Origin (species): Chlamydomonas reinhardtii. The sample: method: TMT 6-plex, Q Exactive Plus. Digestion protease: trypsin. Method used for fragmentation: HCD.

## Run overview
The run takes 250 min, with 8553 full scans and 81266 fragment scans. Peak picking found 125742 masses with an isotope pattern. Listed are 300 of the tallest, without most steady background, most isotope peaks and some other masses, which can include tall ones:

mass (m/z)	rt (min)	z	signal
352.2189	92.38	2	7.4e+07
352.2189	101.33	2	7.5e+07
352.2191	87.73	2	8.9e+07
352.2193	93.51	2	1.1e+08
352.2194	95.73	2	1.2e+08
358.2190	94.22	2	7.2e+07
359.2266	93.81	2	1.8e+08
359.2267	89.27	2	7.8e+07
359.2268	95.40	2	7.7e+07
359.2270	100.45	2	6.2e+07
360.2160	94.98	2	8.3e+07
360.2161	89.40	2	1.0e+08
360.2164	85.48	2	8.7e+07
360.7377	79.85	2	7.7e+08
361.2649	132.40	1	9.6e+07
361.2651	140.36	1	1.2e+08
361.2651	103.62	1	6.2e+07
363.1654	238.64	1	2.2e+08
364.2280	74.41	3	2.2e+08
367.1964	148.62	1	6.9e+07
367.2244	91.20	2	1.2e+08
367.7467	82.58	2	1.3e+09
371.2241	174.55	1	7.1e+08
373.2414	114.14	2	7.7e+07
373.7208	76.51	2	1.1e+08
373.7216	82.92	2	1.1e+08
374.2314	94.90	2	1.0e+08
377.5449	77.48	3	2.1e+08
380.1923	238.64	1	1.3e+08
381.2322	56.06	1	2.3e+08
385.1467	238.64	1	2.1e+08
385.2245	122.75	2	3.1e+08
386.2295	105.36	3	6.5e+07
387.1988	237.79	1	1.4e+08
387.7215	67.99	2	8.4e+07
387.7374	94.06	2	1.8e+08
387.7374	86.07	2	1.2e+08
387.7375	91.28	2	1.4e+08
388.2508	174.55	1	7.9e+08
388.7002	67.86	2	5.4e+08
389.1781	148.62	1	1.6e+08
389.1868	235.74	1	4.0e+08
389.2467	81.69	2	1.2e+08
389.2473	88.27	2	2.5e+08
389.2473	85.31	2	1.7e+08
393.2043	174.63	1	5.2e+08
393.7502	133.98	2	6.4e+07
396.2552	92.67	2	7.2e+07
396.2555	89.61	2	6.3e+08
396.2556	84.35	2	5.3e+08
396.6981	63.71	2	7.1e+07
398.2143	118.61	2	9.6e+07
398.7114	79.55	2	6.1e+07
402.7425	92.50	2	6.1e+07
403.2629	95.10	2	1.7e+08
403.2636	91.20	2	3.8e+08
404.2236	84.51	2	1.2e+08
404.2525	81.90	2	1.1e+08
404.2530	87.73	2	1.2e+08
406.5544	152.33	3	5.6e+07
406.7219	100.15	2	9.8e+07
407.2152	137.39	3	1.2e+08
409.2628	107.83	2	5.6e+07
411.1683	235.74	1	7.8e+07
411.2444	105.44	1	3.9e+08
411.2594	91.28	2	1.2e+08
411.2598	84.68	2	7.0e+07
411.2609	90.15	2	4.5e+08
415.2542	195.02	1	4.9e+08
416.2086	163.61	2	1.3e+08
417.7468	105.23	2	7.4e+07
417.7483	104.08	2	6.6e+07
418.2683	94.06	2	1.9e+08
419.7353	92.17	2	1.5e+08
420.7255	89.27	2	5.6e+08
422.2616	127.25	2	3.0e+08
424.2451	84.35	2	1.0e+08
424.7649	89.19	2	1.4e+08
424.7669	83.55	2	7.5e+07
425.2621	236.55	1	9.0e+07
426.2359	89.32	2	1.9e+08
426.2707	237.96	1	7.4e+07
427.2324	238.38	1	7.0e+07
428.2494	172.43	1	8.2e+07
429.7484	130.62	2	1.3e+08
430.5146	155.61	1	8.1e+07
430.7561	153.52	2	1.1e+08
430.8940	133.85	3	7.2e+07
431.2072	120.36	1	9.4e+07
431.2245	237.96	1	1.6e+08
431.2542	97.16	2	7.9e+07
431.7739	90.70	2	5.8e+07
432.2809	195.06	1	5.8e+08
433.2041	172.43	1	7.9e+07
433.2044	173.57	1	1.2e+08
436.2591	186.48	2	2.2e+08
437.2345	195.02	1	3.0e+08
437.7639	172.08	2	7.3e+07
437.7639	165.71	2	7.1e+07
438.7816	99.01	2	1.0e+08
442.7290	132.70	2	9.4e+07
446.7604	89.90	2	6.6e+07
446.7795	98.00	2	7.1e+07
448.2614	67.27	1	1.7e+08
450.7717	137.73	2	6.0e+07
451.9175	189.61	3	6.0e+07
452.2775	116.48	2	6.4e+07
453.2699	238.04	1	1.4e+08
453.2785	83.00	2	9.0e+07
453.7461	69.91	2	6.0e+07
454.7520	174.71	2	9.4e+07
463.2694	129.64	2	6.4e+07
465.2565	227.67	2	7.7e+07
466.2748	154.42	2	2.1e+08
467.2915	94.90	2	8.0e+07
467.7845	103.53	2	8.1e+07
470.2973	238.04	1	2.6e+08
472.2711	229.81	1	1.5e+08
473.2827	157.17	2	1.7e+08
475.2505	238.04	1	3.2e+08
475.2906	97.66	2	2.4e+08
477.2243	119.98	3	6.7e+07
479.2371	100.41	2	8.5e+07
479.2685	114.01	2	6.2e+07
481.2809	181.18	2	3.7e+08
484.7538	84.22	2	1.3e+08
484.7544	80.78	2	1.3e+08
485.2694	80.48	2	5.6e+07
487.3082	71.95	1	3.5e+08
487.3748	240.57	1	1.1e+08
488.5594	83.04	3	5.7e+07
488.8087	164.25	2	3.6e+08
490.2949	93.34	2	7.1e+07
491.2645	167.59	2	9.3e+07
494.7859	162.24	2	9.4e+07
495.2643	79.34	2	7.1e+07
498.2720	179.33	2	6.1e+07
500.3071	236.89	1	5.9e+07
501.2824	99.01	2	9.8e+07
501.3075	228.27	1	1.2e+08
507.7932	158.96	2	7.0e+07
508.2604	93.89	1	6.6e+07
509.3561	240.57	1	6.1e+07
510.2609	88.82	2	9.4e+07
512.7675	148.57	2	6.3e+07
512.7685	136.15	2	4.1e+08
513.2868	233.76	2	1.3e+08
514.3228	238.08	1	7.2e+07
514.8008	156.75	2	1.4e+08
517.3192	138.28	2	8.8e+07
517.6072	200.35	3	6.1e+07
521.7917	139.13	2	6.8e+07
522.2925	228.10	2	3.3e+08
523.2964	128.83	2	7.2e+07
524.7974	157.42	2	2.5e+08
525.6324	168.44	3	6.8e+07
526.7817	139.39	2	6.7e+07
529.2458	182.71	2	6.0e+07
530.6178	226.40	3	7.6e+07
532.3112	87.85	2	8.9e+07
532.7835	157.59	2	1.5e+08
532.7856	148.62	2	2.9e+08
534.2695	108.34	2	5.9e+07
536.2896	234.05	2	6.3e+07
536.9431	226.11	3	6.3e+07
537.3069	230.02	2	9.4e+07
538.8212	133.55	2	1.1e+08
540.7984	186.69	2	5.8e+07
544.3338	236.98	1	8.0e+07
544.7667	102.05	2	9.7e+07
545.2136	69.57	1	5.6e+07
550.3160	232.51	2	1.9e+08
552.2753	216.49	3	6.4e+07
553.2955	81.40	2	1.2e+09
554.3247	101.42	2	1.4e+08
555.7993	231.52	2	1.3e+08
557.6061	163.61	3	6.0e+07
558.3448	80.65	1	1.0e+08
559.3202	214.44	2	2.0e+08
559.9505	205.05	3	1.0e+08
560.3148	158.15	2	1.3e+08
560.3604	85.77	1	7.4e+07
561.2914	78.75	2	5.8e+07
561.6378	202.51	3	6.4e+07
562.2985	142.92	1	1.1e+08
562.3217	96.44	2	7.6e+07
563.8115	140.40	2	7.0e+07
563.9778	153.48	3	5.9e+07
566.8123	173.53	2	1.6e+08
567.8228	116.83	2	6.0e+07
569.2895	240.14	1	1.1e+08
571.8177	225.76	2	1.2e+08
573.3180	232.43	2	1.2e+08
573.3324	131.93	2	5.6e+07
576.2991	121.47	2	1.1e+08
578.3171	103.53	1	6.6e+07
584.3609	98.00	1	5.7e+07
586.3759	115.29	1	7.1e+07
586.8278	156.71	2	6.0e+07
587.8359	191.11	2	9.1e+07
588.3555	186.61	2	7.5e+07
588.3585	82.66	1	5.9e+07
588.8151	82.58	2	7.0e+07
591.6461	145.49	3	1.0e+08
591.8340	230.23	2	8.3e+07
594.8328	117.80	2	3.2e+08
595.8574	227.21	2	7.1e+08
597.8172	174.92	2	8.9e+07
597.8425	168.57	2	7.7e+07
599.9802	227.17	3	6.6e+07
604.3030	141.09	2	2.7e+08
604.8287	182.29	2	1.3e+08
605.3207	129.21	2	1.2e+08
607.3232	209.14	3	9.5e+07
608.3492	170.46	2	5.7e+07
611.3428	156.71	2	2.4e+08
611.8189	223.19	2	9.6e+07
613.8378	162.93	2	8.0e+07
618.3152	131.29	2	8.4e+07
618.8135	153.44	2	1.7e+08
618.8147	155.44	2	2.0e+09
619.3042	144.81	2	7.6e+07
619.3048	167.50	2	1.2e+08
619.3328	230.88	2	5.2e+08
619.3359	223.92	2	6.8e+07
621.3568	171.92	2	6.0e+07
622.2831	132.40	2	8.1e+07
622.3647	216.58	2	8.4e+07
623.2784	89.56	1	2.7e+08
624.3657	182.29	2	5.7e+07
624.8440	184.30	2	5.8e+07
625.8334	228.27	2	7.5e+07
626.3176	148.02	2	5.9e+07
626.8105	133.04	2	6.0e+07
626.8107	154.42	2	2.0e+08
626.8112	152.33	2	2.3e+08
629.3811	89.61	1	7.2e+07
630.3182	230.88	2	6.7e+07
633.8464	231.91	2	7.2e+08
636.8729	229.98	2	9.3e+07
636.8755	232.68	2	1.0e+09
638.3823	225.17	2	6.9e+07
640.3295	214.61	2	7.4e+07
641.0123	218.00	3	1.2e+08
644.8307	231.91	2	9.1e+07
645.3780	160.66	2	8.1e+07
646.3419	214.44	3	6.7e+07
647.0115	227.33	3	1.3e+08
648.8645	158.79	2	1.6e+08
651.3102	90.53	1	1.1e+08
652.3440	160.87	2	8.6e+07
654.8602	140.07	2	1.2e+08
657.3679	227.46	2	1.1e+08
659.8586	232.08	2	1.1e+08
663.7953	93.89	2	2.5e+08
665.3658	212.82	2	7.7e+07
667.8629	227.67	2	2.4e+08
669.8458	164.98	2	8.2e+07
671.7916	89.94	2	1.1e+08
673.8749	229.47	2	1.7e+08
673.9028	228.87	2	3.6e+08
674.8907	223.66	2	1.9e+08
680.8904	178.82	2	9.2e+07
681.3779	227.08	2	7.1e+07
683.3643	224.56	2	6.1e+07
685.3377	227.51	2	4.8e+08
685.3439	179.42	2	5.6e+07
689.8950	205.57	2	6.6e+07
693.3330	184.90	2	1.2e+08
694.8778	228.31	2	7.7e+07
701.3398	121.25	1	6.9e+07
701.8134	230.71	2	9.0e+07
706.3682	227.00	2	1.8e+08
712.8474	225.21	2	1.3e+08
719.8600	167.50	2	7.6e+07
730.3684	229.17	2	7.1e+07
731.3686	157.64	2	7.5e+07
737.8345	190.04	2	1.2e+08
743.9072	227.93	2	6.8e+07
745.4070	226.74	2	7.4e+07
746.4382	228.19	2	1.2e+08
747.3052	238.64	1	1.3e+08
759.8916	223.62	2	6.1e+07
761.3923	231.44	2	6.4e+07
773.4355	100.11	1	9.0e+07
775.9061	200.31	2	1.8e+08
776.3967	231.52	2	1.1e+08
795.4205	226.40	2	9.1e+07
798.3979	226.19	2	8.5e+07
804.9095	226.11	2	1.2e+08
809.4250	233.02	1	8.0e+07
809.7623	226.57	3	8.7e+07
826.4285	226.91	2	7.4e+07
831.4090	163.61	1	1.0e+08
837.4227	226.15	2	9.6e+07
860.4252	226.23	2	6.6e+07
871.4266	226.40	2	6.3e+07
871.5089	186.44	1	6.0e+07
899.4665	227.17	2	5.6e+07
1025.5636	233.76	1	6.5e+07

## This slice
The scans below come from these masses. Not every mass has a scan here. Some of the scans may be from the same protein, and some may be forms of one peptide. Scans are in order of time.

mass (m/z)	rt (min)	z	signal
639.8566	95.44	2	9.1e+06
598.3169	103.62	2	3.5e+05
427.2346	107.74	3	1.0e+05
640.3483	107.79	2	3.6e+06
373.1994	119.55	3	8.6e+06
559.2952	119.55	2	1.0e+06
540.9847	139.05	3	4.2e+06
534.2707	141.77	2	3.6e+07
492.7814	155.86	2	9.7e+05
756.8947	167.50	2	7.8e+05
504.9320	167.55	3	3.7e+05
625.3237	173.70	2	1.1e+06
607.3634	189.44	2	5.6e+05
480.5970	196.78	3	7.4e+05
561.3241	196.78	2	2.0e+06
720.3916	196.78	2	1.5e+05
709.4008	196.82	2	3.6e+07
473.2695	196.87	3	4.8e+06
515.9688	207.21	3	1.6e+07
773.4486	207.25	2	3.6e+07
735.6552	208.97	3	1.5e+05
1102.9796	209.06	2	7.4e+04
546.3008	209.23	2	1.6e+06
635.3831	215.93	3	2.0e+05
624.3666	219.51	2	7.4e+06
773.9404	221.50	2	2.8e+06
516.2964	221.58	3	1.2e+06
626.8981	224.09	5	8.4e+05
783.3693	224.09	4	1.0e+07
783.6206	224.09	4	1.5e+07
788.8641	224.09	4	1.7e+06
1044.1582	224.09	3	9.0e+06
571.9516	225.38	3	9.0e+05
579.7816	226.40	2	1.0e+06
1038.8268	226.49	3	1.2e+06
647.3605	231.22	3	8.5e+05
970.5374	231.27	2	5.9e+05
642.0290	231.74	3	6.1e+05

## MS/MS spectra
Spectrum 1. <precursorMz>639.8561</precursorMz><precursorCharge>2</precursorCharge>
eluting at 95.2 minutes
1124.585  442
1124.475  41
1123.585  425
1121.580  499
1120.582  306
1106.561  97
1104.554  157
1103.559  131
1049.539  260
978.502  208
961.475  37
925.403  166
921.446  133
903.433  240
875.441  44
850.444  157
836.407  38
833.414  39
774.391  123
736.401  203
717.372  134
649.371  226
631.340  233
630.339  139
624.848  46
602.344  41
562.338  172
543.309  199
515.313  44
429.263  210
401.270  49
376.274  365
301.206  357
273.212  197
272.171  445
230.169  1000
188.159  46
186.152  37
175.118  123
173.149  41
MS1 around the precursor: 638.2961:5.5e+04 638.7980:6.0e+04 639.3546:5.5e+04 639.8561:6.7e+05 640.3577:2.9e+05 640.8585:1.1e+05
ID: (tmt)-AQNSSGEK(tmt)
Certainty: very strong, 99%
Protein: Dynein beta chain, flagellar outer arm (ODA4, Q39565)
Explained peaks:
ion	m/z
tag ion	230.169
y1	376.274
b1	301.206
b7	903.433
precursor-NH3++	631.340
y4	649.371
b2	429.263
y7	978.502
y5	736.401
b3	543.309
a1	273.212
y3	562.338
y6	850.444
b4	630.339
b5	717.372
b6	774.391
a2	401.270
a3	515.313
a7	875.441
a4	602.344
y6-NH3	833.414
y7-NH3	961.475

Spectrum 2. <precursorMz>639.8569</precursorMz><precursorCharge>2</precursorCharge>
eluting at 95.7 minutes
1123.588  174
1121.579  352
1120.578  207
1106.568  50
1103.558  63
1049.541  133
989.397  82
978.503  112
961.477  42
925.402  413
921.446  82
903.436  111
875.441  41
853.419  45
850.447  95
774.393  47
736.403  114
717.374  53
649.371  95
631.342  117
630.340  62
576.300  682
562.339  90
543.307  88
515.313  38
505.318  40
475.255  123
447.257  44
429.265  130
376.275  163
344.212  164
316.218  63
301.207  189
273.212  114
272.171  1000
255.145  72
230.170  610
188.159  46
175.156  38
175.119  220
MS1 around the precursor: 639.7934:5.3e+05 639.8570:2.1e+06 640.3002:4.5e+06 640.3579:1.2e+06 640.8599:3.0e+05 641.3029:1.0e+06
Same precursor as scan 1. Recurring here: scan 1's b6, b7, y1, y3, y4, y5, y6 and y7.
ID: (tmt)-AQNSSGEK(tmt)
Certainty: very strong, 99%
Protein: Dynein beta chain, flagellar outer arm (ODA4, Q39565)
Explained peaks:
ion	m/z
tag ion	230.170
b1	301.207
y1	376.275
b2	429.265
precursor-NH3++	631.342
y5	736.403
a1	273.212
y7	978.503
b7	903.436
y6	850.447
y4	649.371
y3	562.339
b3	543.307
b4	630.340
b5	717.374
b6	774.393
y7-NH3	961.477
a7	875.441
y2	505.318
a3	515.313

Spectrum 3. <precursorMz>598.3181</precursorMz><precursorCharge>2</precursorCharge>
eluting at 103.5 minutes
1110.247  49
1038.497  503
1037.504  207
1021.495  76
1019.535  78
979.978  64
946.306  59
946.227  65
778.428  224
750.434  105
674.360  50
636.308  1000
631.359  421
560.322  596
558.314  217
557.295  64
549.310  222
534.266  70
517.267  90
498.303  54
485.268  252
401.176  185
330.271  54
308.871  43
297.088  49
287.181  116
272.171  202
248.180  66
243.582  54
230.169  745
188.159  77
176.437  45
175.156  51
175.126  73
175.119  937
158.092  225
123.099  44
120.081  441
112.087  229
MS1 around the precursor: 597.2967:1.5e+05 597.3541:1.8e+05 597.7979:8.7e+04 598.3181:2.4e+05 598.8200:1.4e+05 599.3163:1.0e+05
ID: (tmt)-KSDAFNER
Certainty: very weak, 25%
Other possibilities: K(tmt)SDAFNER (very weak, 20%)
Protein: Dynein beta chain, flagellar outer arm (ODA4, Q39565), if the peptide is right
Explained peaks (top candidate):
ion	m/z
y5	636.308
y1	175.119
tag ion	230.169
b3	560.322
imm(F)	120.081
b4	631.359
imm(R-NH3)	112.087
y1-NH3	158.092
b5	778.428
y3-NH3	401.176
a5	750.434
a1	330.271

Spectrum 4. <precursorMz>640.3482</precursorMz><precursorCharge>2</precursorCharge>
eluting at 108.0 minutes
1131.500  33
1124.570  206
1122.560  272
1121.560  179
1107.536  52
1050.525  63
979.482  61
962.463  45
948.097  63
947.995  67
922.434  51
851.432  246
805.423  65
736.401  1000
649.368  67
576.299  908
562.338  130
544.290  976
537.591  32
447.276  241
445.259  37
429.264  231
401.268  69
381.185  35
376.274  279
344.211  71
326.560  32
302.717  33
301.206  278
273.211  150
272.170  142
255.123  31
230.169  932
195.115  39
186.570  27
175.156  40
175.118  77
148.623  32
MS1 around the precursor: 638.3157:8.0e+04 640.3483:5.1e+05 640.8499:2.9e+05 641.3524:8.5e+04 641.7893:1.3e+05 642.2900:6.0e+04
Against scan 2, the neutral mass is about 0.98 Da heavier. Shared peaks include that scan's b1, b2, y1, y3, y4 and y5. Moved by the same mass: scan 2's b3 to 544.290, y6 to 851.432, y7 to 979.482.
ID: (tmt)-AQN(deam)SSGEK(tmt)
Certainty: very strong, 99%
Protein: Dynein beta chain, flagellar outer arm (ODA4, Q39565)
Explained peaks:
ion	m/z
y5	736.401
b3	544.290
tag ion	230.169
y1	376.274
b1	301.206
y6	851.432
b2	429.264
a1	273.211
y3	562.338
a2	401.268
y4	649.368
y7	979.482
y7-NH3	962.463

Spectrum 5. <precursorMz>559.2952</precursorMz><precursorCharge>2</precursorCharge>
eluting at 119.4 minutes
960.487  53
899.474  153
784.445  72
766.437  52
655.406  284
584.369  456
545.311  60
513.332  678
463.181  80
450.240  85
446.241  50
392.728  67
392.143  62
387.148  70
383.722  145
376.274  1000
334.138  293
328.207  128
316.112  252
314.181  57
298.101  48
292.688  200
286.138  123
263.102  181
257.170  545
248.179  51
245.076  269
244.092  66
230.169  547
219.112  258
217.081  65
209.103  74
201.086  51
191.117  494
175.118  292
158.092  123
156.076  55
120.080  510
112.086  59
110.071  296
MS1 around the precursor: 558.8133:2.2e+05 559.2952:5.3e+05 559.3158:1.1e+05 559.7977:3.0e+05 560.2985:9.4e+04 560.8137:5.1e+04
ID: AFDEAAHK(tmt)
Certainty: very strong, 99%
Protein: Dynein beta chain, flagellar outer arm (ODA4, Q39565)
Explained peaks:
ion	m/z
y1	376.274
y2	513.332
tag ion	230.169
imm(F)	120.080
a2	191.117
y3	584.369
imm(H)	110.071
b3	334.138
y4	655.406
DE internal	245.076
b2	219.112
DEA internal	316.112
FD internal	263.102
y6	899.474
y5-H2O++	383.722
y4++	328.207
y6++	450.240
b4	463.181
AH internal	209.103
y5	784.445
DEAA internal	387.148
y5++	392.728
DE-CO internal	217.081
FDE internal	392.143
y5-H2O	766.437
EA internal	201.086
DEA-H2O internal	298.101

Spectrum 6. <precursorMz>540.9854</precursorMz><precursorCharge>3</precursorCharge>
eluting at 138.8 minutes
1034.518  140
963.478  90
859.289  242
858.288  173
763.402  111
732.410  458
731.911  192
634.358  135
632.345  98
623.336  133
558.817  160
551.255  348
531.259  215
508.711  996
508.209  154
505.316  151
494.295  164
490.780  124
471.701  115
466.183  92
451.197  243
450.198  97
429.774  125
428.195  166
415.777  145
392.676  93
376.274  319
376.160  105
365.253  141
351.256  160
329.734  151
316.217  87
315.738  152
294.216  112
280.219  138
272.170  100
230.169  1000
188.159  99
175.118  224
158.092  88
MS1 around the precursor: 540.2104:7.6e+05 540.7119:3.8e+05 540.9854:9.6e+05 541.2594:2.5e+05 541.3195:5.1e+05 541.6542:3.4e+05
ID: (tmt)-K(tmt)AAEEEEK(tmt)
Certainty: very strong, 99%
Protein: Dynein beta chain, flagellar outer arm (ODA4, Q39565)
Explained peaks:
ion	m/z
tag ion	230.169
y1	376.274
b5++	494.295
b6++	558.817
b2++	329.734
y2	505.316
b3++	365.253
y7	1034.518
y3	634.358
b7++	623.336
b4++	429.774
b1++	294.216
y4	763.402
y6	963.478

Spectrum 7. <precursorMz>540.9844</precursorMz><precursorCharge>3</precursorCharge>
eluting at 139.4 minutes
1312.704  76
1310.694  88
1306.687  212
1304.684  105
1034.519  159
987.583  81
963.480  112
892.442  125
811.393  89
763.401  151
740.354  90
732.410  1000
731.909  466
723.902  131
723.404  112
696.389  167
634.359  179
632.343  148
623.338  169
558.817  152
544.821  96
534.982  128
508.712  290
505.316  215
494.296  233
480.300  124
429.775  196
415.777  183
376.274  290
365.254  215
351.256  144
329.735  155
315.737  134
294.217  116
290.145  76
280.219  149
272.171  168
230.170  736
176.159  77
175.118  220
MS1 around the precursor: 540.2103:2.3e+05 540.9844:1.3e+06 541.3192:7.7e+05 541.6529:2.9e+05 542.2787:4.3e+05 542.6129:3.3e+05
Same precursor as scan 6. Recurring here: scan 6's b6++, b7++, y1, y2, y3, y4, y6 and y7.
ID: (tmt)-K(tmt)AAEEEEK(tmt)
Certainty: very strong, 99%
Protein: Dynein beta chain, flagellar outer arm (ODA4, Q39565)
Explained peaks:
ion	m/z
tag ion	230.170
y1	376.274
b5++	494.296
y2	505.316
b3++	365.254
b4++	429.775
y3	634.359
b7++	623.338
y7	1034.519
b2++	329.735
b6++	558.817
y4	763.401
precursor-H2O+++	534.982
y5	892.442
b1++	294.217
y6	963.480
b5	987.583

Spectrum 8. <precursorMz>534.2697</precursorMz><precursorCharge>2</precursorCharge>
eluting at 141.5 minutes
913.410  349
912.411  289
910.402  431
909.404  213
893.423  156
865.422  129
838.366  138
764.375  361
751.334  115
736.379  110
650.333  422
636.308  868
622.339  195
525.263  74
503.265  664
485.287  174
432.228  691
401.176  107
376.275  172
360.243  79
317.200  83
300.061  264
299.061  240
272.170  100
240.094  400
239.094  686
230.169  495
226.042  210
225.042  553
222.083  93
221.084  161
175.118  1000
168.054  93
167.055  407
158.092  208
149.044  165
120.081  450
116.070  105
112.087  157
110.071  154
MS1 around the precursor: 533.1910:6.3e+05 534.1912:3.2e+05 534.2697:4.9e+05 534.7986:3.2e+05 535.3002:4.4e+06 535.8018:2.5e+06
ID: (tmt)-SDAFNER
Certainty: very strong, 99%
Protein: Dynein beta chain, flagellar outer arm (ODA4, Q39565)
Explained peaks:
ion	m/z
y1	175.118
y5	636.308
b2	432.228
b3	503.265
tag ion	230.169
imm(F)	120.081
b4	650.333
b5	764.375
y1-NH3	158.092
a4	622.339
imm(R-NH3)	112.087
b6	893.423
a6	865.422
y6	751.334
a5	736.379
y3-NH3	401.176
b1	317.200
precursor-H2O++	525.263

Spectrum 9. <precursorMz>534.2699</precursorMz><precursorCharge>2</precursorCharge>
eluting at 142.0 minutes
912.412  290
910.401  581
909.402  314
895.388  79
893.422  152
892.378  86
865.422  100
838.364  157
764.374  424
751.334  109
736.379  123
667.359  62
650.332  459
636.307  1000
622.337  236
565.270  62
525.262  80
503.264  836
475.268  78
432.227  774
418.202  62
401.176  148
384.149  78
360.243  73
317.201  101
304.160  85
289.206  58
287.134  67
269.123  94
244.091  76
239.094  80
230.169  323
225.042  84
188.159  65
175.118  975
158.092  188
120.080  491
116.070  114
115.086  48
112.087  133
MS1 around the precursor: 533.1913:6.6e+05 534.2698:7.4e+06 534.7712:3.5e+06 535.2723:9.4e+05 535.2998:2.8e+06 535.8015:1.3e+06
Same precursor as scan 8. The peaks in common include scan 8's b2, b3, b4, b5, b6, y1, y5 and y6.
ID: (tmt)-SDAFNER
Certainty: very strong, 99%
Protein: Dynein beta chain, flagellar outer arm (ODA4, Q39565)
Explained peaks:
ion	m/z
y5	636.307
y1	175.118
b3	503.264
b2	432.227
imm(F)	120.080
b4	650.332
b5	764.374
tag ion	230.169
a4	622.337
y1-NH3	158.092
b6	893.422
y3-NH3	401.176
imm(R-NH3)	112.087
a5	736.379
y6	751.334
b1	317.201
a6	865.422
y2	304.160
precursor-H2O++	525.262
a3	475.268
NE internal	244.091
y2-NH3	287.134
y3	418.202
y4	565.270
a1	289.206

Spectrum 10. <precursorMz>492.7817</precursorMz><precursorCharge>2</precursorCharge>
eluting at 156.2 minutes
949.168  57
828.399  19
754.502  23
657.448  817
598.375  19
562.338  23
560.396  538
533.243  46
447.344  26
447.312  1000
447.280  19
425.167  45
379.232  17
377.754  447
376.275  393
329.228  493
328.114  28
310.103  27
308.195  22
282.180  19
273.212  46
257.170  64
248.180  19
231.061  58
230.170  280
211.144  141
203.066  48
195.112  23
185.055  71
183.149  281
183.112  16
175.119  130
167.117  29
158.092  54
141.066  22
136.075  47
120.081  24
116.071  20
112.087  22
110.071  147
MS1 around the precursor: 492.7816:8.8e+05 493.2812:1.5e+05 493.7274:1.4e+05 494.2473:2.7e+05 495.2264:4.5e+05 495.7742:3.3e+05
ID: DDPPLAK(tmt)
Certainty: very strong, 98%
Protein: Dynein beta chain, flagellar outer arm (ODA4, Q39565)
Explained peaks:
ion	m/z
y2	447.312
y4	657.448
y3	560.396
y4++	329.228
y5++	377.754
y1	376.275
PL-CO internal	183.149
tag ion	230.170
PL internal	211.144
b2	231.061
a2	203.066
b4	425.167
PP-CO internal	167.117
b3	328.114
b3-H2O	310.103
y5	754.502
PP internal	195.112
PPL internal	308.195
PLA internal	282.180
PPLA internal	379.232

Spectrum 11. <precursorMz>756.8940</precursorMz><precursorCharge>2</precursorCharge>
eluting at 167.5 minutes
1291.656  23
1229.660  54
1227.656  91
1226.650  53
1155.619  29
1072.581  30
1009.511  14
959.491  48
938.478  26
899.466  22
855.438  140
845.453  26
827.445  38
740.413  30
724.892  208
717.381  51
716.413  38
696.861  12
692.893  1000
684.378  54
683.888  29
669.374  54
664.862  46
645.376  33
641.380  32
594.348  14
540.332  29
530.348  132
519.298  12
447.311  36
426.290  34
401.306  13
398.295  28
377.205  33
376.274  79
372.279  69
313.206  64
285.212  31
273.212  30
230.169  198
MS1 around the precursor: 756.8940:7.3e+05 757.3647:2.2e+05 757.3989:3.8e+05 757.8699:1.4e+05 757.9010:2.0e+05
ID: (tmt)-M(ox)INEADM(ox)AK(tmt)
Certainty: strong, 90%
Protein: Dynein beta chain, flagellar outer arm (ODA4, Q39565)
Explained peaks:
ion	m/z
precursor-CH4SO++	724.892
tag ion	230.169
b6-CH4SO	855.438
y3-CH4SO	530.348
y1	376.274
b4-CH4SO	669.374
y5-CH4SO	716.413
y2	447.311
b2-CH4SO	426.290
b1	377.205
y4-CH4SO	645.376
y8-CH4SO	1072.581
b5-CH4SO	740.413
b3-CH4SO	540.332
y6-CH4SO	845.453
y3	594.348

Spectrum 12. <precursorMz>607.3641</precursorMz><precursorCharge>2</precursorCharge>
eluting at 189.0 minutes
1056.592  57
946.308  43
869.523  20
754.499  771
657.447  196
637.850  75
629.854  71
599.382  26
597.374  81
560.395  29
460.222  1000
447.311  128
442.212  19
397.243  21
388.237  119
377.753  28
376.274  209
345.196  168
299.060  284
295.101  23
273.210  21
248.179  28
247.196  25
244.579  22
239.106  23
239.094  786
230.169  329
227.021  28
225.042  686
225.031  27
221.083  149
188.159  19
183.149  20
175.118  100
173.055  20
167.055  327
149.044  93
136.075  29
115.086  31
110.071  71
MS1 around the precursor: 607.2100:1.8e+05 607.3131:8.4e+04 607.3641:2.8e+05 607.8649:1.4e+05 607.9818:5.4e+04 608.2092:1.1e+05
Relative to scan 10, this peptide measures about 229.16 Da heavier. Recurring here: that scan's y1, y2, y3, y4, y5 and y5++. Moved by the same mass: scan 10's b2 to 460.222.
ID: (tmt)-DDPPLAK(tmt)
Certainty: very strong, 99%
Protein: Dynein beta chain, flagellar outer arm (ODA4, Q39565)
Explained peaks:
ion	m/z
b2	460.222
y5	754.499
tag ion	230.169
y1	376.274
y4	657.447
b1	345.196
y2	447.311
y3	560.395
y5++	377.753
y6	869.523
b2-H2O	442.212

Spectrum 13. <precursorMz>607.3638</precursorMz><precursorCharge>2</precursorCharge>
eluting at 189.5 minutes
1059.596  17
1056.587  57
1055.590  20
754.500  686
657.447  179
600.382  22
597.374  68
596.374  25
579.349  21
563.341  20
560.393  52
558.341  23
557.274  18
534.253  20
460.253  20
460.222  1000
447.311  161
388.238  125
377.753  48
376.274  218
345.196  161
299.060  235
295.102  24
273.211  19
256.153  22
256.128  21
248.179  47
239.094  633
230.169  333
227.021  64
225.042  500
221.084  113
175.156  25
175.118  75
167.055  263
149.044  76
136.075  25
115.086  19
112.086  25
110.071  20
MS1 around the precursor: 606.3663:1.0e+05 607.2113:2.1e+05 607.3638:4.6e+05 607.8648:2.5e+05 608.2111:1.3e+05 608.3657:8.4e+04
Same precursor as scan 12. The peaks in common include scan 12's b1, b2, y1, y2, y3, y4, y5 and y5++.
ID: (tmt)-DDPPLAK(tmt)
Certainty: very strong, 99%
Protein: Dynein beta chain, flagellar outer arm (ODA4, Q39565)
Explained peaks:
ion	m/z
b2	460.222
y5	754.500
tag ion	230.169
y1	376.274
y4	657.447
b1	345.196
y2	447.311
y3	560.393
y5++	377.753
b3	557.274

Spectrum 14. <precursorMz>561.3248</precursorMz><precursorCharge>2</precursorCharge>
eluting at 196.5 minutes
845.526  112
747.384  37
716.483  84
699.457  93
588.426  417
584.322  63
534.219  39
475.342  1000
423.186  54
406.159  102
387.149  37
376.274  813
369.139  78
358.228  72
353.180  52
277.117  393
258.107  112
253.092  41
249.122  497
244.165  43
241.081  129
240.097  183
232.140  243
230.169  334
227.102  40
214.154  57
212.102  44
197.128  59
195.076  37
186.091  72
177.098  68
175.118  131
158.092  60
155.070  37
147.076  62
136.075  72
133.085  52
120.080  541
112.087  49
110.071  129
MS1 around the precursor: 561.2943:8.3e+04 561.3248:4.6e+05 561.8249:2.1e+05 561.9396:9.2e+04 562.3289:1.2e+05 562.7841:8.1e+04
ID: FEEQIVK(tmt)
Certainty: very strong, 98%
Protein: Dynein beta chain, flagellar outer arm (ODA4, Q39565)
Explained peaks:
ion	m/z
y2	475.342
y1	376.274
imm(F)	120.080
a2	249.122
y3	588.426
b2	277.117
tag ion	230.169
EQ-H2O internal	240.097
EQ internal	258.107
y5	845.526
b3	406.159
y4-NH3	699.457
y4	716.483
EEQ-H2O internal	369.139
b4	534.219
EEQ internal	387.149

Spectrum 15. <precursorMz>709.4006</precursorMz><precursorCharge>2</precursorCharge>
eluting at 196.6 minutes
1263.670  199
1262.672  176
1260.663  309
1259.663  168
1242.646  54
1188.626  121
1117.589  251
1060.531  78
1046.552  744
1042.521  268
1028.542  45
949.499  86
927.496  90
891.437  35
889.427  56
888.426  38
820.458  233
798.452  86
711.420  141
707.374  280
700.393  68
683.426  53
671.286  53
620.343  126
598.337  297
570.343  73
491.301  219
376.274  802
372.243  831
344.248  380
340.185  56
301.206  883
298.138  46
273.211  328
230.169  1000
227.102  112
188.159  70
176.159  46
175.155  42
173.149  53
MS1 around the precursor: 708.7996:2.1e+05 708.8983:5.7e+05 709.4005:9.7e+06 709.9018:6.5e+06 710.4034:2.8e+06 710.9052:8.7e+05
ID: (tmt)-AAPELSEDK(tmt)
Certainty: very strong, 99%
Protein: Dynein beta chain, flagellar outer arm (ODA4, Q39565)
Explained peaks:
ion	m/z
tag ion	230.169
b1	301.206
b2	372.243
y1	376.274
y7	1046.552
a2	344.248
a1	273.211
b4	598.337
y4	707.374
b8	1042.521
y8	1117.589
y5	820.458
y2	491.301
b5	711.420
y3	620.343
PE internal	227.102
b7	927.496
b6	798.452
y6	949.499
a4	570.343
precursor-H2O++	700.393
PEL internal	340.185
PELSED internal	671.286
a5	683.426
APE internal	298.138
y7-H2O	1028.542

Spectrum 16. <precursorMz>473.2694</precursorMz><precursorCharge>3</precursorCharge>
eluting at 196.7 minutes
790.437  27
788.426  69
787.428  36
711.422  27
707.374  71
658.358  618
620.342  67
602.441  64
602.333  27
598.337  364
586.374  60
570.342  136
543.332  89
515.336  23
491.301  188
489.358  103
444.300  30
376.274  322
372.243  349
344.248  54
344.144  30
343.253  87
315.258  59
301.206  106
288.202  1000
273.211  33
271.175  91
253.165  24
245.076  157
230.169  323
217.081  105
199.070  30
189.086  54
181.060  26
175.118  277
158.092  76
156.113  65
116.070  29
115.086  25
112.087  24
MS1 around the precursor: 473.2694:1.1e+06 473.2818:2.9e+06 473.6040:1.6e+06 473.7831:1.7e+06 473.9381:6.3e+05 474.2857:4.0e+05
Same neutral mass as scan 15, at another charge and at about the same time. Shared peaks include scan 15's b1, b2, b4, b5, y1, y2, y3 and y4.
ID: (tmt)-AAPELSEDK(tmt)
Certainty: very strong, 99%
Protein: Dynein beta chain, flagellar outer arm (ODA4, Q39565)
Explained peaks:
ion	m/z
b4	598.337
b2	372.243
tag ion	230.169
y1	376.274
y2	491.301
a4	570.342
b1	301.206
y4	707.374
y3	620.342
a2	344.248
a1	273.211
y3-H2O	602.333
b5	711.422

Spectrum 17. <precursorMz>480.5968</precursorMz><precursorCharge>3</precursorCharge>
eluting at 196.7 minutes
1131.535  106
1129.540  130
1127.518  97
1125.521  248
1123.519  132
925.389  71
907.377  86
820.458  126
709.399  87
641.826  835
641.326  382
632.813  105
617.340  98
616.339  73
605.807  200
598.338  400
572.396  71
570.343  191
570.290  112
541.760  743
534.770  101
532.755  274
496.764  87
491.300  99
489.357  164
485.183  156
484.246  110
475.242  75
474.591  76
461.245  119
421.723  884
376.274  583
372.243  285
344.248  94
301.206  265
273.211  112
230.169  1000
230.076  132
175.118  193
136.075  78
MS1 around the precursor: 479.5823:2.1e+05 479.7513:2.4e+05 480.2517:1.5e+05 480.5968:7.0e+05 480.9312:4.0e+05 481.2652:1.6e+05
Relative to scan 15, this peptide measures about 21.98 Da heavier. Recurring here: scan 15's b1, b2, b4, y1 and y2.
ID: (tmt)-AAPELSEDK(tmt) with a sodium ion in place of a proton (+21.982 Da) (unlocalised)
Certainty: strong, 90%
Protein: Dynein beta chain, flagellar outer arm (ODA4, Q39565)
Explained peaks:
ion	m/z
tag ion	230.169
y5++	421.723
y1	376.274
b4	598.338
b2	372.243
b1	301.206
a4	570.343
y8++	570.290
a1	273.211
y7++	534.770
y2	491.300
a2	344.248
precursor-H2O+++	474.591

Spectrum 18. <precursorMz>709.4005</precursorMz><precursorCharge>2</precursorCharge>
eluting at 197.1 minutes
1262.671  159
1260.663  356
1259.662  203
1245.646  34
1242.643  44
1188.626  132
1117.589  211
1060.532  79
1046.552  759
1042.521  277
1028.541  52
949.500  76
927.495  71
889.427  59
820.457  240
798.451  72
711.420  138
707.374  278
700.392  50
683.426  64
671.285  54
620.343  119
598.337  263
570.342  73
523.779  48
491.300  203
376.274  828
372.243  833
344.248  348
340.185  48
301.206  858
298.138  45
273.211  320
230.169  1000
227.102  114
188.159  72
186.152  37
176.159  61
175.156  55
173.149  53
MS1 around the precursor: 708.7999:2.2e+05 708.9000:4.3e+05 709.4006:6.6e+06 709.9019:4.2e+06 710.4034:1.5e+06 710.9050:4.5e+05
The same neutral mass as scan 16, in a different charge state and at about the same time. Shared peaks include that scan's b1, b2, b4, b5, y1, y2, y3 and y4.
ID: (tmt)-AAPELSEDK(tmt)
Certainty: very strong, 99%
Protein: Dynein beta chain, flagellar outer arm (ODA4, Q39565)
Explained peaks:
ion	m/z
tag ion	230.169
b1	301.206
b2	372.243
y1	376.274
y7	1046.552
a2	344.248
a1	273.211
y4	707.374
b8	1042.521
b4	598.337
y5	820.457
y8	1117.589
y2	491.300
b5	711.420
y3	620.343
PE internal	227.102
y6	949.500
a4	570.342
b6	798.451
b7	927.495
a5	683.426
PELSED internal	671.285
y7-H2O	1028.541
precursor-H2O++	700.392
y7++	523.779
PEL internal	340.185
APE internal	298.138

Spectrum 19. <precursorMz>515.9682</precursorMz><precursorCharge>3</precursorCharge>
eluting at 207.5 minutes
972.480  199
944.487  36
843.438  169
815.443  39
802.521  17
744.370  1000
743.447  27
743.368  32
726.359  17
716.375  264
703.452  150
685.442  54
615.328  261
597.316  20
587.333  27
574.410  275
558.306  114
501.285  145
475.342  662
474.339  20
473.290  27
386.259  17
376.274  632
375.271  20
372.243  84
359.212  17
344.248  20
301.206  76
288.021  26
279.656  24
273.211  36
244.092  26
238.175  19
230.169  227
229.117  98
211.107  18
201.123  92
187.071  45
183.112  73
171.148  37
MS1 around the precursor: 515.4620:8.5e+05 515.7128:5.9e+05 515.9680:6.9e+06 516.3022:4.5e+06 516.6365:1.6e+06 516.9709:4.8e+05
ID: (tmt)-AAEGGEVEVVK(tmt)
Certainty: very strong, 99%
Protein: Dynein beta chain, flagellar outer arm (ODA4, Q39565)
Explained peaks:
ion	m/z
b6	744.370
y2	475.342
y1	376.274
y3	574.410
a6	716.375
b5	615.328
tag ion	230.169
b8	972.480
b7	843.438
y4	703.452
b3	501.285
b4	558.306
EV internal	229.117
EV-CO internal	201.123
b2	372.243
b1	301.206
y4-H2O	685.442
EG internal	187.071
a7	815.443
a8	944.487
a1	273.211
a3	473.290
a5	587.333
EGG internal	244.092
a2	344.248
b5-H2O	597.316
y2++	238.175
EV-H2O internal	211.107
b6-H2O	726.359
y5	802.521

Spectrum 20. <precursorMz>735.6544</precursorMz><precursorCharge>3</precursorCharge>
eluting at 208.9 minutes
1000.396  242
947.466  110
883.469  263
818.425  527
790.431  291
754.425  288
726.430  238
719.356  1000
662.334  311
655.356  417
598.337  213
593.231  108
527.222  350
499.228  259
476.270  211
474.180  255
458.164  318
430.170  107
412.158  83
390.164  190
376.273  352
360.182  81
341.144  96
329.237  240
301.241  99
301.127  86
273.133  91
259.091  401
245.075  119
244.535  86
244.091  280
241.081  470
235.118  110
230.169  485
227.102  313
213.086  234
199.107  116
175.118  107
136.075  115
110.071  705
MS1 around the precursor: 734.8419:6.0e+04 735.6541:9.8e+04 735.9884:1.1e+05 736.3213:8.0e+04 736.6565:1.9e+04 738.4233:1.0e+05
ID: (tmt)-VM(ox)GEGVEEEPEYHPDQD
Certainty: very strong, 99%
Protein: Dynein beta chain, flagellar outer arm (ODA4, Q39565)
Explained peaks:
ion	m/z
b5	719.356
imm(H)	110.071
b6	818.425
tag ion	230.169
EE-H2O internal	241.081
b5-CH4SO	655.356
EE internal	259.091
PEYH internal	527.222
EP internal	227.102
b4	662.334
a6	790.431
b6-CH4SO	754.425
y2-H2O	244.091
b7-CH4SO	883.469
y4	474.180
y8	1000.396
b1	329.237
PD internal	213.086
b4-CH4SO	598.337
b2	476.270
PEY internal	390.164
y2-NH3	245.075
EP-CO internal	199.107
imm(Y)	136.075
b7	947.466
HP internal	235.118
y5-H2O	593.231
EYH internal	430.170
a1	301.241
PDQ internal	341.144
YH-CO internal	273.133
YH internal	301.127
EYH-H2O internal	412.158

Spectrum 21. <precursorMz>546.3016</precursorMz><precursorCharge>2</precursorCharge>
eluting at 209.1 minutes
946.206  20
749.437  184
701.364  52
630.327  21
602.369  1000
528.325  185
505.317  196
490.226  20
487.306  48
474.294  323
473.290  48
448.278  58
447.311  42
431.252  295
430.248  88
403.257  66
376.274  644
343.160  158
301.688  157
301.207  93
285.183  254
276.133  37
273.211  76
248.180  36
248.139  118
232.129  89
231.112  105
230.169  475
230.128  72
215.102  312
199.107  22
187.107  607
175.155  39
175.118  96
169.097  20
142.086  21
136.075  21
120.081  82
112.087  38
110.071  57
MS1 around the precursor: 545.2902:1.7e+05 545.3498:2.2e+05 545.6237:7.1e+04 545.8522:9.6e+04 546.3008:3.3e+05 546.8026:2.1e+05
ID: DVQFPEK(tmt)
Certainty: very strong, 99%
Protein: Dynein beta chain, flagellar outer arm (ODA4, Q39565)
Explained peaks:
ion	m/z
y3	602.369
y1	376.274
a2	187.107
tag ion	230.169
b2	215.102
y2	505.317
y4	749.437
b3	343.160
QF-CO internal	248.139
y5-H2O++	430.248
imm(F)	120.081
y2-H2O	487.306
QF internal	276.133
b4	490.226

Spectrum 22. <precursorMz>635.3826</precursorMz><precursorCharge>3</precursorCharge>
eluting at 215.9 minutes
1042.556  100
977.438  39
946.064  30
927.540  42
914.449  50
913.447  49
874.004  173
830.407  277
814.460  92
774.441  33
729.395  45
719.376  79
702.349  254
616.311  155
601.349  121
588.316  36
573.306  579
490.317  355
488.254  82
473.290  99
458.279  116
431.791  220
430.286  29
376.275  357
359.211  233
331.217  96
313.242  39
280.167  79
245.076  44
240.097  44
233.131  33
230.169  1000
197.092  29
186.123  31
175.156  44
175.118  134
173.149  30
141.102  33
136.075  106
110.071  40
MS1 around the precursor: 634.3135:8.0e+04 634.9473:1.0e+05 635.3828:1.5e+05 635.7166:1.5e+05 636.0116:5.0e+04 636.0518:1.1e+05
ID: (tmt)-EEQIVVDEK(tmt)K(tmt)
Certainty: strong, 90%
Protein: Dynein beta chain, flagellar outer arm (ODA4, Q39565)
Explained peaks:
ion	m/z
tag ion	230.169
y1	376.275
b1	359.211
y3++	431.791
b3	616.311
b7	1042.556
a1	331.217
b2	488.254
b4	729.395
a3	588.316

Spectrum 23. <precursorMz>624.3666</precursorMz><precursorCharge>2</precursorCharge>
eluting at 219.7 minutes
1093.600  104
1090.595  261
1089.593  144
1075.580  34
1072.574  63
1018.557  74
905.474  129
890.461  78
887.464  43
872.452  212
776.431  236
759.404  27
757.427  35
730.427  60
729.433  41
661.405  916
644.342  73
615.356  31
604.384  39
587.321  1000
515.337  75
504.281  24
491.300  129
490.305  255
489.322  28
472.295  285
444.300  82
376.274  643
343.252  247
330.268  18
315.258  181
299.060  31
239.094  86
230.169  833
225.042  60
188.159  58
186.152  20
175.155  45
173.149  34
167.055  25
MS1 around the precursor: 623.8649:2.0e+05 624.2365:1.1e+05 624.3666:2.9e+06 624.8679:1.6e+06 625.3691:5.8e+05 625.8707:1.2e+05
ID: (tmt)-LEN(deam)GIDK(tmt)
Certainty: very strong, 99%
Protein: Dynein beta chain, flagellar outer arm (ODA4, Q39565)
Explained peaks:
ion	m/z
b3	587.321
y4	661.405
tag ion	230.169
y1	376.274
b2	472.295
b1	343.252
y5	776.431
b6	872.452
a1	315.258
y2	491.300
y6	905.474
a2	444.300
b4	644.342
y6-H2O	887.464
a5	729.433
y3	604.384
b5	757.427
precursor-H2O++	615.356
y5-NH3	759.404

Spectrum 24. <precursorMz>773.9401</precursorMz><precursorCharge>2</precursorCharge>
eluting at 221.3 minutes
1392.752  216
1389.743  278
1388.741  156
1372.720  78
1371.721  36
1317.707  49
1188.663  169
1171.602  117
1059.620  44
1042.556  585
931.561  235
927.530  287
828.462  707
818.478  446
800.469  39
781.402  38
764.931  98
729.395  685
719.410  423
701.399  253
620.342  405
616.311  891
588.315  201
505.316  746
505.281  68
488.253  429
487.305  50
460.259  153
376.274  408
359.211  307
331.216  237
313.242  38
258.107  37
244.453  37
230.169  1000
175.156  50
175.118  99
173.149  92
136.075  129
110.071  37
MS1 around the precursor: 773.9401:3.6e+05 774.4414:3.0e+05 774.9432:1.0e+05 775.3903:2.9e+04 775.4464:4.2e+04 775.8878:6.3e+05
Against scan 22, the neutral mass is about 357.26 Da lighter. The peaks in common include that scan's b1, b2, b3, b4, b7 and y1.
ID: (tmt)-EEQIVVDEK(tmt)
Certainty: very strong, 99%
Protein: Dynein beta chain, flagellar outer arm (ODA4, Q39565)
Explained peaks:
ion	m/z
tag ion	230.169
b3	616.311
y2	505.316
b5	828.462
b4	729.395
b7	1042.556
y5	818.478
b2	488.253
y4	719.410
y1	376.274
y3	620.342
b1	359.211
b6	927.530
y4-H2O	701.399
a1	331.216
y6	931.561
a3	588.315
y8	1188.663
a2	460.259
b8	1171.602
precursor-H2O++	764.931
y2-H2O	487.305
y7	1059.620
y5-H2O	800.469
EQ internal	258.107

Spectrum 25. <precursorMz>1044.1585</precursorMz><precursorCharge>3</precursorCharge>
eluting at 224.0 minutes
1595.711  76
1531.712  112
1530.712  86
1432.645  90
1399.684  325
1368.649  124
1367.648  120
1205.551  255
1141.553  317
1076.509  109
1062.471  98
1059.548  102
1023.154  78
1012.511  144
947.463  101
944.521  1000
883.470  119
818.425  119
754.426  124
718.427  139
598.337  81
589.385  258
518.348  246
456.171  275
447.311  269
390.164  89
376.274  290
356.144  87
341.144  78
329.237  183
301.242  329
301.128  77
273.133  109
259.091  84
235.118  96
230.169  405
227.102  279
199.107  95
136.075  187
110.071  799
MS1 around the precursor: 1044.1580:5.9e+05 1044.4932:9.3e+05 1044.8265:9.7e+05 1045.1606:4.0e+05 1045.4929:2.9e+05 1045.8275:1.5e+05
Against scan 20, the neutral mass is about 925.51 Da heavier. Shared peaks include that scan's b1, b6 and b7. Shifted by that mass: scan 20's y4 to 1399.684 (y11 here).
ID: (tmt)-VM(ox)GEGVEEEPEYHPDQDPEEAAAK(tmt)
Certainty: very strong, 99%
Protein: Dynein beta chain, flagellar outer arm (ODA4, Q39565)
Explained peaks:
ion	m/z
y7	944.521
imm(H)	110.071
tag ion	230.169
a1	301.242
y11	1399.684
b9-CH4SO	1141.553
y1	376.274
EP internal	227.102
PDQD internal	456.171
y2	447.311
y4	589.385
b9	1205.551
y3	518.348
imm(Y)	136.075
b1	329.237
b8-CH4SO	1012.511
y5	718.427
b6-CH4SO	754.426
b11-CH4SO iso1	1368.649
b11-CH4SO	1367.648
b7-CH4SO	883.470
b6	818.425
b12-CH4SO iso1	1531.712
b8	1076.509
YH-CO internal	273.133
y8	1059.548
b7	947.463
HP internal	235.118
EP-CO internal	199.107
PEY internal	390.164
EEP internal	356.144
b12-CH4SO	1530.712
EE internal	259.091
b4-CH4SO	598.337
PDQ internal	341.144
YH internal	301.128

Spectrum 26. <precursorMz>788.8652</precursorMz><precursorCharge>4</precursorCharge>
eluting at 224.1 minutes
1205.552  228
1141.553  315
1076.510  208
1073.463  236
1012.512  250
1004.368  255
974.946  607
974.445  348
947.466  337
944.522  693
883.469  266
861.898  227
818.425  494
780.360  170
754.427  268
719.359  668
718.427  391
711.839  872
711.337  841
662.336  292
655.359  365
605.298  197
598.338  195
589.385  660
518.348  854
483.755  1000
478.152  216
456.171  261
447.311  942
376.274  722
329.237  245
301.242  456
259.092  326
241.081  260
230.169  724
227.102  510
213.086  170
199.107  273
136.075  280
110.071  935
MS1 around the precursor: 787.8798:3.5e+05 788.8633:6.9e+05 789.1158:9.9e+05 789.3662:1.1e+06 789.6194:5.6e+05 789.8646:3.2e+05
Against scan 25, the neutral mass is about 21.98 Da heavier. Recurring here: scan 25's b8, b9, y1, y2, y3, y4, y5 and y7.
ID: (tmt)-VM(ox)GEGVEEEPEYHPDQDPEEAAAK(tmt) with a sodium ion in place of a proton (+21.982 Da); the site is not settled
Certainty: strong, 90%
Protein: Dynein beta chain, flagellar outer arm (ODA4, Q39565)
Explained peaks:
ion	m/z
y2	447.311
imm(H)	110.071
y11++ iso1	711.839
y3	518.348
y11++	711.337
tag ion	230.169
y1	376.274
y7	944.522
b5	719.359
y4	589.385
y15++ iso1	974.946
EP internal	227.102
b6	818.425
a1	301.242
y5	718.427
b5-CH4SO	655.359
y15++	974.445
b7	947.466
EE internal	259.092
b9-CH4SO	1141.553
b4	662.336
imm(Y)	136.075
EP-CO internal	199.107
b6-CH4SO	754.427
b7-CH4SO	883.469
EE-H2O internal	241.081
b8-CH4SO	1012.512
b1	329.237
b9	1205.552
PDQD(na) internal	478.152
b8	1076.510
y9++	605.298
b4-CH4SO	598.338
PD internal	213.086

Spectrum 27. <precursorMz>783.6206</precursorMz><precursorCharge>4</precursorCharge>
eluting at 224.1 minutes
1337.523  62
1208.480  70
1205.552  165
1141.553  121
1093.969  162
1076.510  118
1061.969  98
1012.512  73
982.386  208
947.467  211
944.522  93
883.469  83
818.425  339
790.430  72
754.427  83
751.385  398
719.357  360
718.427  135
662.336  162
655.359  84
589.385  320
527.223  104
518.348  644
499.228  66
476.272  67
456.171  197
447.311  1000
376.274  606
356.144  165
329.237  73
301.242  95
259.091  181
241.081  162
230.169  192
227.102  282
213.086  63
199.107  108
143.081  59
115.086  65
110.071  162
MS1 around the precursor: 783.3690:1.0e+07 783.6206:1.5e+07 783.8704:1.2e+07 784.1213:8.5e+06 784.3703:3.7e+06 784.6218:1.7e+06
ID: (tmt)-VM(ox)GEGVEEEPEYHPDQDPEEAAAK(tmt) with an M+1 precursor
Certainty: very strong, 99%
Protein: Dynein beta chain, flagellar outer arm (ODA4, Q39565)
Explained peaks:
ion	m/z
y2	447.311
y3	518.348
y1	376.274
b5	719.357
b6	818.425
y4	589.385
EP internal	227.102
b7	947.467
PDQD internal	456.171
tag ion	230.169
EE internal	259.091
b9	1205.552
EEP internal	356.144
EE-H2O internal	241.081
b17++	1093.969
b4	662.336
imm(H)	110.071
y5	718.427
b9-CH4SO	1141.553
b8	1076.510
EP-CO internal	199.107
PEYH internal	527.223
a1	301.242
y7	944.522
b5-CH4SO	655.359
b7-CH4SO	883.469
b6-CH4SO	754.427
b1	329.237
b8-CH4SO	1012.512
a6	790.430
b2	476.272
AA-CO internal	115.086
PD internal	213.086
AA internal	143.081

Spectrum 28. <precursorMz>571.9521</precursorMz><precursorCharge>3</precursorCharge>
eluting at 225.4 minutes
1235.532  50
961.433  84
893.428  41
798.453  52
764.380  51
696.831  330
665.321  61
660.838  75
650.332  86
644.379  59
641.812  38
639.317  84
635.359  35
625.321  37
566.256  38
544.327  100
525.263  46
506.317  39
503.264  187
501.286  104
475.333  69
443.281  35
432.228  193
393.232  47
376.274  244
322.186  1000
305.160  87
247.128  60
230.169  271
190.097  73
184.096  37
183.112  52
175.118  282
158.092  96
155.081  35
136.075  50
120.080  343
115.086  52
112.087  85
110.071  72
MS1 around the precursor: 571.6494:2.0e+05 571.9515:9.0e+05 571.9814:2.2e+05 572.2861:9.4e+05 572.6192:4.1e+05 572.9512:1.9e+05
Relative to scan 9, the neutral mass is about 646.31 Da heavier. Recurring here: that scan's b2, b3, b4, b5 and y1.
ID: (tmt)-SDAFNERVEDFR
Certainty: very strong, 99%
Protein: Dynein beta chain, flagellar outer arm (ODA4, Q39565)
Explained peaks:
ion	m/z
y2	322.186
imm(F)	120.080
b10++	696.831
y1	175.118
tag ion	230.169
b2	432.228
b3	503.264
y1-NH3	158.092
y2-NH3	305.160
b4	650.332
imm(R-NH3)	112.087
b9++	639.317
y5	665.321
b5	764.380
b7++	525.263
y10++	641.812
y4	566.256

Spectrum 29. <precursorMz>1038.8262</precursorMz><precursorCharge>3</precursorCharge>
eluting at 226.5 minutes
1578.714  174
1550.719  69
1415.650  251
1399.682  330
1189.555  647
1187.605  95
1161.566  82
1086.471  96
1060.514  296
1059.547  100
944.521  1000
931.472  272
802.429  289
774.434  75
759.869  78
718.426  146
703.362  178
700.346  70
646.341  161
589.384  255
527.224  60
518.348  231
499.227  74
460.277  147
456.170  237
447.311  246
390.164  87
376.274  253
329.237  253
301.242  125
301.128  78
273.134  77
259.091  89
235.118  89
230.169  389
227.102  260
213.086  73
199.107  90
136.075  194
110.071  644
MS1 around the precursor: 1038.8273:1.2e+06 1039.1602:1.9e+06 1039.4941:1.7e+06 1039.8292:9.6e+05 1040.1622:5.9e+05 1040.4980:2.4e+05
Against scan 25, this peptide measures about 16.00 Da lighter. Shared peaks include that scan's y1, y2, y3, y4, y5, y7, y8 and y11. Moved by the same mass: scan 25's b6 to 802.429, b7 to 931.472, b8 to 1060.514, b9 to 1189.555.
ID: (tmt)-VMGEGVEEEPEYHPDQDPEEAAAK(tmt)
Certainty: very strong, 99%
Protein: Dynein beta chain, flagellar outer arm (ODA4, Q39565)
Explained peaks:
ion	m/z
y7	944.521
b9	1189.555
imm(H)	110.071
tag ion	230.169
y11	1399.682
b8	1060.514
b6	802.429
b7	931.472
EP internal	227.102
y4	589.384
y1	376.274
b1	329.237
b11	1415.650
y2	447.311
PDQD internal	456.170
y3	518.348
imm(Y)	136.075
b5	703.362
b12	1578.714
b4	646.341
b2	460.277
y5	718.426
a1	301.242
y8	1059.547
y9	1187.605
EP-CO internal	199.107
HP internal	235.118
EE internal	259.091
PEY internal	390.164
a9	1161.566
y12-H2O++	759.869
YH internal	301.128
YH-CO internal	273.134
a6	774.434
PD internal	213.086
y11++	700.346
a12	1550.719
PEYH internal	527.224

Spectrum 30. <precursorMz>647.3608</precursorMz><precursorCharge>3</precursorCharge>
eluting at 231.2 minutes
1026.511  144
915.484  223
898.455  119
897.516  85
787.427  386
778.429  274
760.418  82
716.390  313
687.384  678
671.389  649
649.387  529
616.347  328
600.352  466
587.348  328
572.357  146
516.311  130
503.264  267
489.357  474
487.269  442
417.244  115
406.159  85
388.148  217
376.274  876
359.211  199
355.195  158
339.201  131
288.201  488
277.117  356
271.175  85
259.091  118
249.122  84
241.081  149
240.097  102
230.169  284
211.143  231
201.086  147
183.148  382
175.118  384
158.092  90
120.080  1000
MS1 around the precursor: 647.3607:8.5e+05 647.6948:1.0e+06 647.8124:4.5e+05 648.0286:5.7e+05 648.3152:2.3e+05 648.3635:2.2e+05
ID: (tmt)-EQLAP(ox)LQQAEAVEIR
Certainty: moderate, 70%
Protein: Dynein beta chain, flagellar outer arm (ODA4, Q39565), if the peptide is right
Explained peaks:
ion	m/z
b4	671.389
y2	288.201
b3	600.352
b2	487.269
y7	787.427
y1	175.118
y5	587.348
y6	716.390
tag ion	230.169
y8	915.484
b1	359.211
P(ox)LQ internal	355.195
AE internal	201.086
a3	572.357
y9-NH3	1026.511
y4	516.311
y8-NH3	898.455
y3	417.244
y1-NH3	158.092
y2-NH3	271.175
b6	897.516

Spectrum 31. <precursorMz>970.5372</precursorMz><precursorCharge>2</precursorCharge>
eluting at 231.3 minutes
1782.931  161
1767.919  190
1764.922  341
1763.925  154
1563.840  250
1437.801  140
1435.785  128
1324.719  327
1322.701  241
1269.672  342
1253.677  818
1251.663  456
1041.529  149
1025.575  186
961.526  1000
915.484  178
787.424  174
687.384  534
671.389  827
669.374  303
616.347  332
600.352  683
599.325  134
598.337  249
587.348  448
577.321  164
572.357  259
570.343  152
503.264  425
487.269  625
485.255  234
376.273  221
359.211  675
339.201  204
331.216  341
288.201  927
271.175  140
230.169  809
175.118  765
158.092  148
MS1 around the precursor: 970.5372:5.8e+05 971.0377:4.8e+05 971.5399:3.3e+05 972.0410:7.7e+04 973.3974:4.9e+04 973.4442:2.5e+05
ID: unknown

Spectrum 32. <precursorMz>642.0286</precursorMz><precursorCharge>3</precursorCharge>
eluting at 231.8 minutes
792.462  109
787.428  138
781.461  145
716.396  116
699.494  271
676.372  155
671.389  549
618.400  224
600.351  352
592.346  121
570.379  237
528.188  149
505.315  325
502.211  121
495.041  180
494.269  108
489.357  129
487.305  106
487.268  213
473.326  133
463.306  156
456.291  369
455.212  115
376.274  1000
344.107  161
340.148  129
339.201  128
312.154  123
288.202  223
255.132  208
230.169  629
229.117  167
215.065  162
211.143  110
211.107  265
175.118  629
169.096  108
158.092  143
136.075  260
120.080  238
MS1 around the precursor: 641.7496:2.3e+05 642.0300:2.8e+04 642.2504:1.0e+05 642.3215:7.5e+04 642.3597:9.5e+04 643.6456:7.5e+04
ID: (tmt)-EQLAPLQQAEAVEIR
Certainty: very strong, 99%
Protein: Dynein beta chain, flagellar outer arm (ODA4, Q39565)
Explained peaks:
ion	m/z
y1	175.118
tag ion	230.169
b4	671.389
b3	600.351
y2	288.202
b2	487.268
y1-NH3	158.092
y7	787.428
PLQ internal	339.201
y6	716.396

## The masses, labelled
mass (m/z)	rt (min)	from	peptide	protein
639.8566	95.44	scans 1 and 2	(tmt)-AQNSSGEK(tmt)	ODA4
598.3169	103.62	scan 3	(tmt)-KSDAFNER (only a guess)	ODA4, if the peptide is right
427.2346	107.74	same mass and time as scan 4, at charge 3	(tmt)-AQN(deam)SSGEK(tmt)	ODA4
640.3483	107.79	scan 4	(tmt)-AQN(deam)SSGEK(tmt)	ODA4
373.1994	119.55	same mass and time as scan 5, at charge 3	AFDEAAHK(tmt)	ODA4
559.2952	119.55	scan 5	AFDEAAHK(tmt)	ODA4
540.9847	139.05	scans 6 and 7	(tmt)-K(tmt)AAEEEEK(tmt)	ODA4
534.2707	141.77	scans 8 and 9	(tmt)-SDAFNER	ODA4
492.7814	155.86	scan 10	DDPPLAK(tmt)	ODA4
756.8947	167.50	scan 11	(tmt)-M(ox)INEADM(ox)AK(tmt)	ODA4
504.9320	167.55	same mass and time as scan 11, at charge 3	(tmt)-M(ox)INEADM(ox)AK(tmt)	ODA4
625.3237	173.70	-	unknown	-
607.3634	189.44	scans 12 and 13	(tmt)-DDPPLAK(tmt)	ODA4
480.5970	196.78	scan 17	(tmt)-AAPELSEDK(tmt), carrying a sodium ion in place of a proton (+21.982 Da) at an undetermined site	ODA4
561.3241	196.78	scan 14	FEEQIVK(tmt)	ODA4
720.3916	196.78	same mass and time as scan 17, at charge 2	(tmt)-AAPELSEDK(tmt) with a sodium ion in place of a proton (+21.982 Da) (unlocalised)	ODA4
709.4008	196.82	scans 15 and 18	(tmt)-AAPELSEDK(tmt)	ODA4
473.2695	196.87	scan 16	(tmt)-AAPELSEDK(tmt)	ODA4
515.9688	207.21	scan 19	(tmt)-AAEGGEVEVVK(tmt)	ODA4
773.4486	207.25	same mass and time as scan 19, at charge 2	(tmt)-AAEGGEVEVVK(tmt)	ODA4
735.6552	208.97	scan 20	(tmt)-VM(ox)GEGVEEEPEYHPDQD	ODA4
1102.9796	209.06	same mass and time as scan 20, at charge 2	(tmt)-VM(ox)GEGVEEEPEYHPDQD	ODA4
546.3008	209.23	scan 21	DVQFPEK(tmt)	ODA4
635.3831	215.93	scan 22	(tmt)-EEQIVVDEK(tmt)K(tmt)	ODA4
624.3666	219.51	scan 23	(tmt)-LEN(deam)GIDK(tmt)	ODA4
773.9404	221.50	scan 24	(tmt)-EEQIVVDEK(tmt)	ODA4
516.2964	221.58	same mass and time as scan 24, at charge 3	(tmt)-EEQIVVDEK(tmt)	ODA4
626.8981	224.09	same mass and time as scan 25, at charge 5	(tmt)-VM(ox)GEGVEEEPEYHPDQDPEEAAAK(tmt)	ODA4
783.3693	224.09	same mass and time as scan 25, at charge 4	(tmt)-VM(ox)GEGVEEEPEYHPDQDPEEAAAK(tmt)	ODA4
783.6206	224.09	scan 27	(tmt)-VM(ox)GEGVEEEPEYHPDQDPEEAAAK(tmt) with an M+1 precursor	ODA4
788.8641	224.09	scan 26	(tmt)-VM(ox)GEGVEEEPEYHPDQDPEEAAAK(tmt), carrying a sodium ion in place of a proton (+21.982 Da) at an undetermined site	ODA4
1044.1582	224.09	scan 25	(tmt)-VM(ox)GEGVEEEPEYHPDQDPEEAAAK(tmt)	ODA4
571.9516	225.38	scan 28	(tmt)-SDAFNERVEDFR	ODA4
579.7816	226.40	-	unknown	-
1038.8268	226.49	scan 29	(tmt)-VMGEGVEEEPEYHPDQDPEEAAAK(tmt)	ODA4
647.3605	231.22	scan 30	(tmt)-EQLAP(ox)LQQAEAVEIR (uncertain)	ODA4, if the peptide is right
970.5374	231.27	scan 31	unknown	-
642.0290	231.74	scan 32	(tmt)-EQLAPLQQAEAVEIR	ODA4

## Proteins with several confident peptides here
- Scans 1, 2, 4, 5, 6, 7, 8, 9, 10, 11, 12, 13, 14, 15, 16, 17, 18, 19, 20, 21, 22, 23, 24, 25, 26, 27, 28, 29 and 32: 17 peptides of Dynein beta chain, flagellar outer arm (ODA4, Q39565). These scans cover residues 709-719, 1055-1068, 1140-1171, 1241-1255, 1258-1269, 2109-2117, 2161-2168, 2218-2225, 2461-2467, 2769-2777, 3123-3129 and 3146-3155 of its 4568 residues. Scans 3 and 30 may belong here too.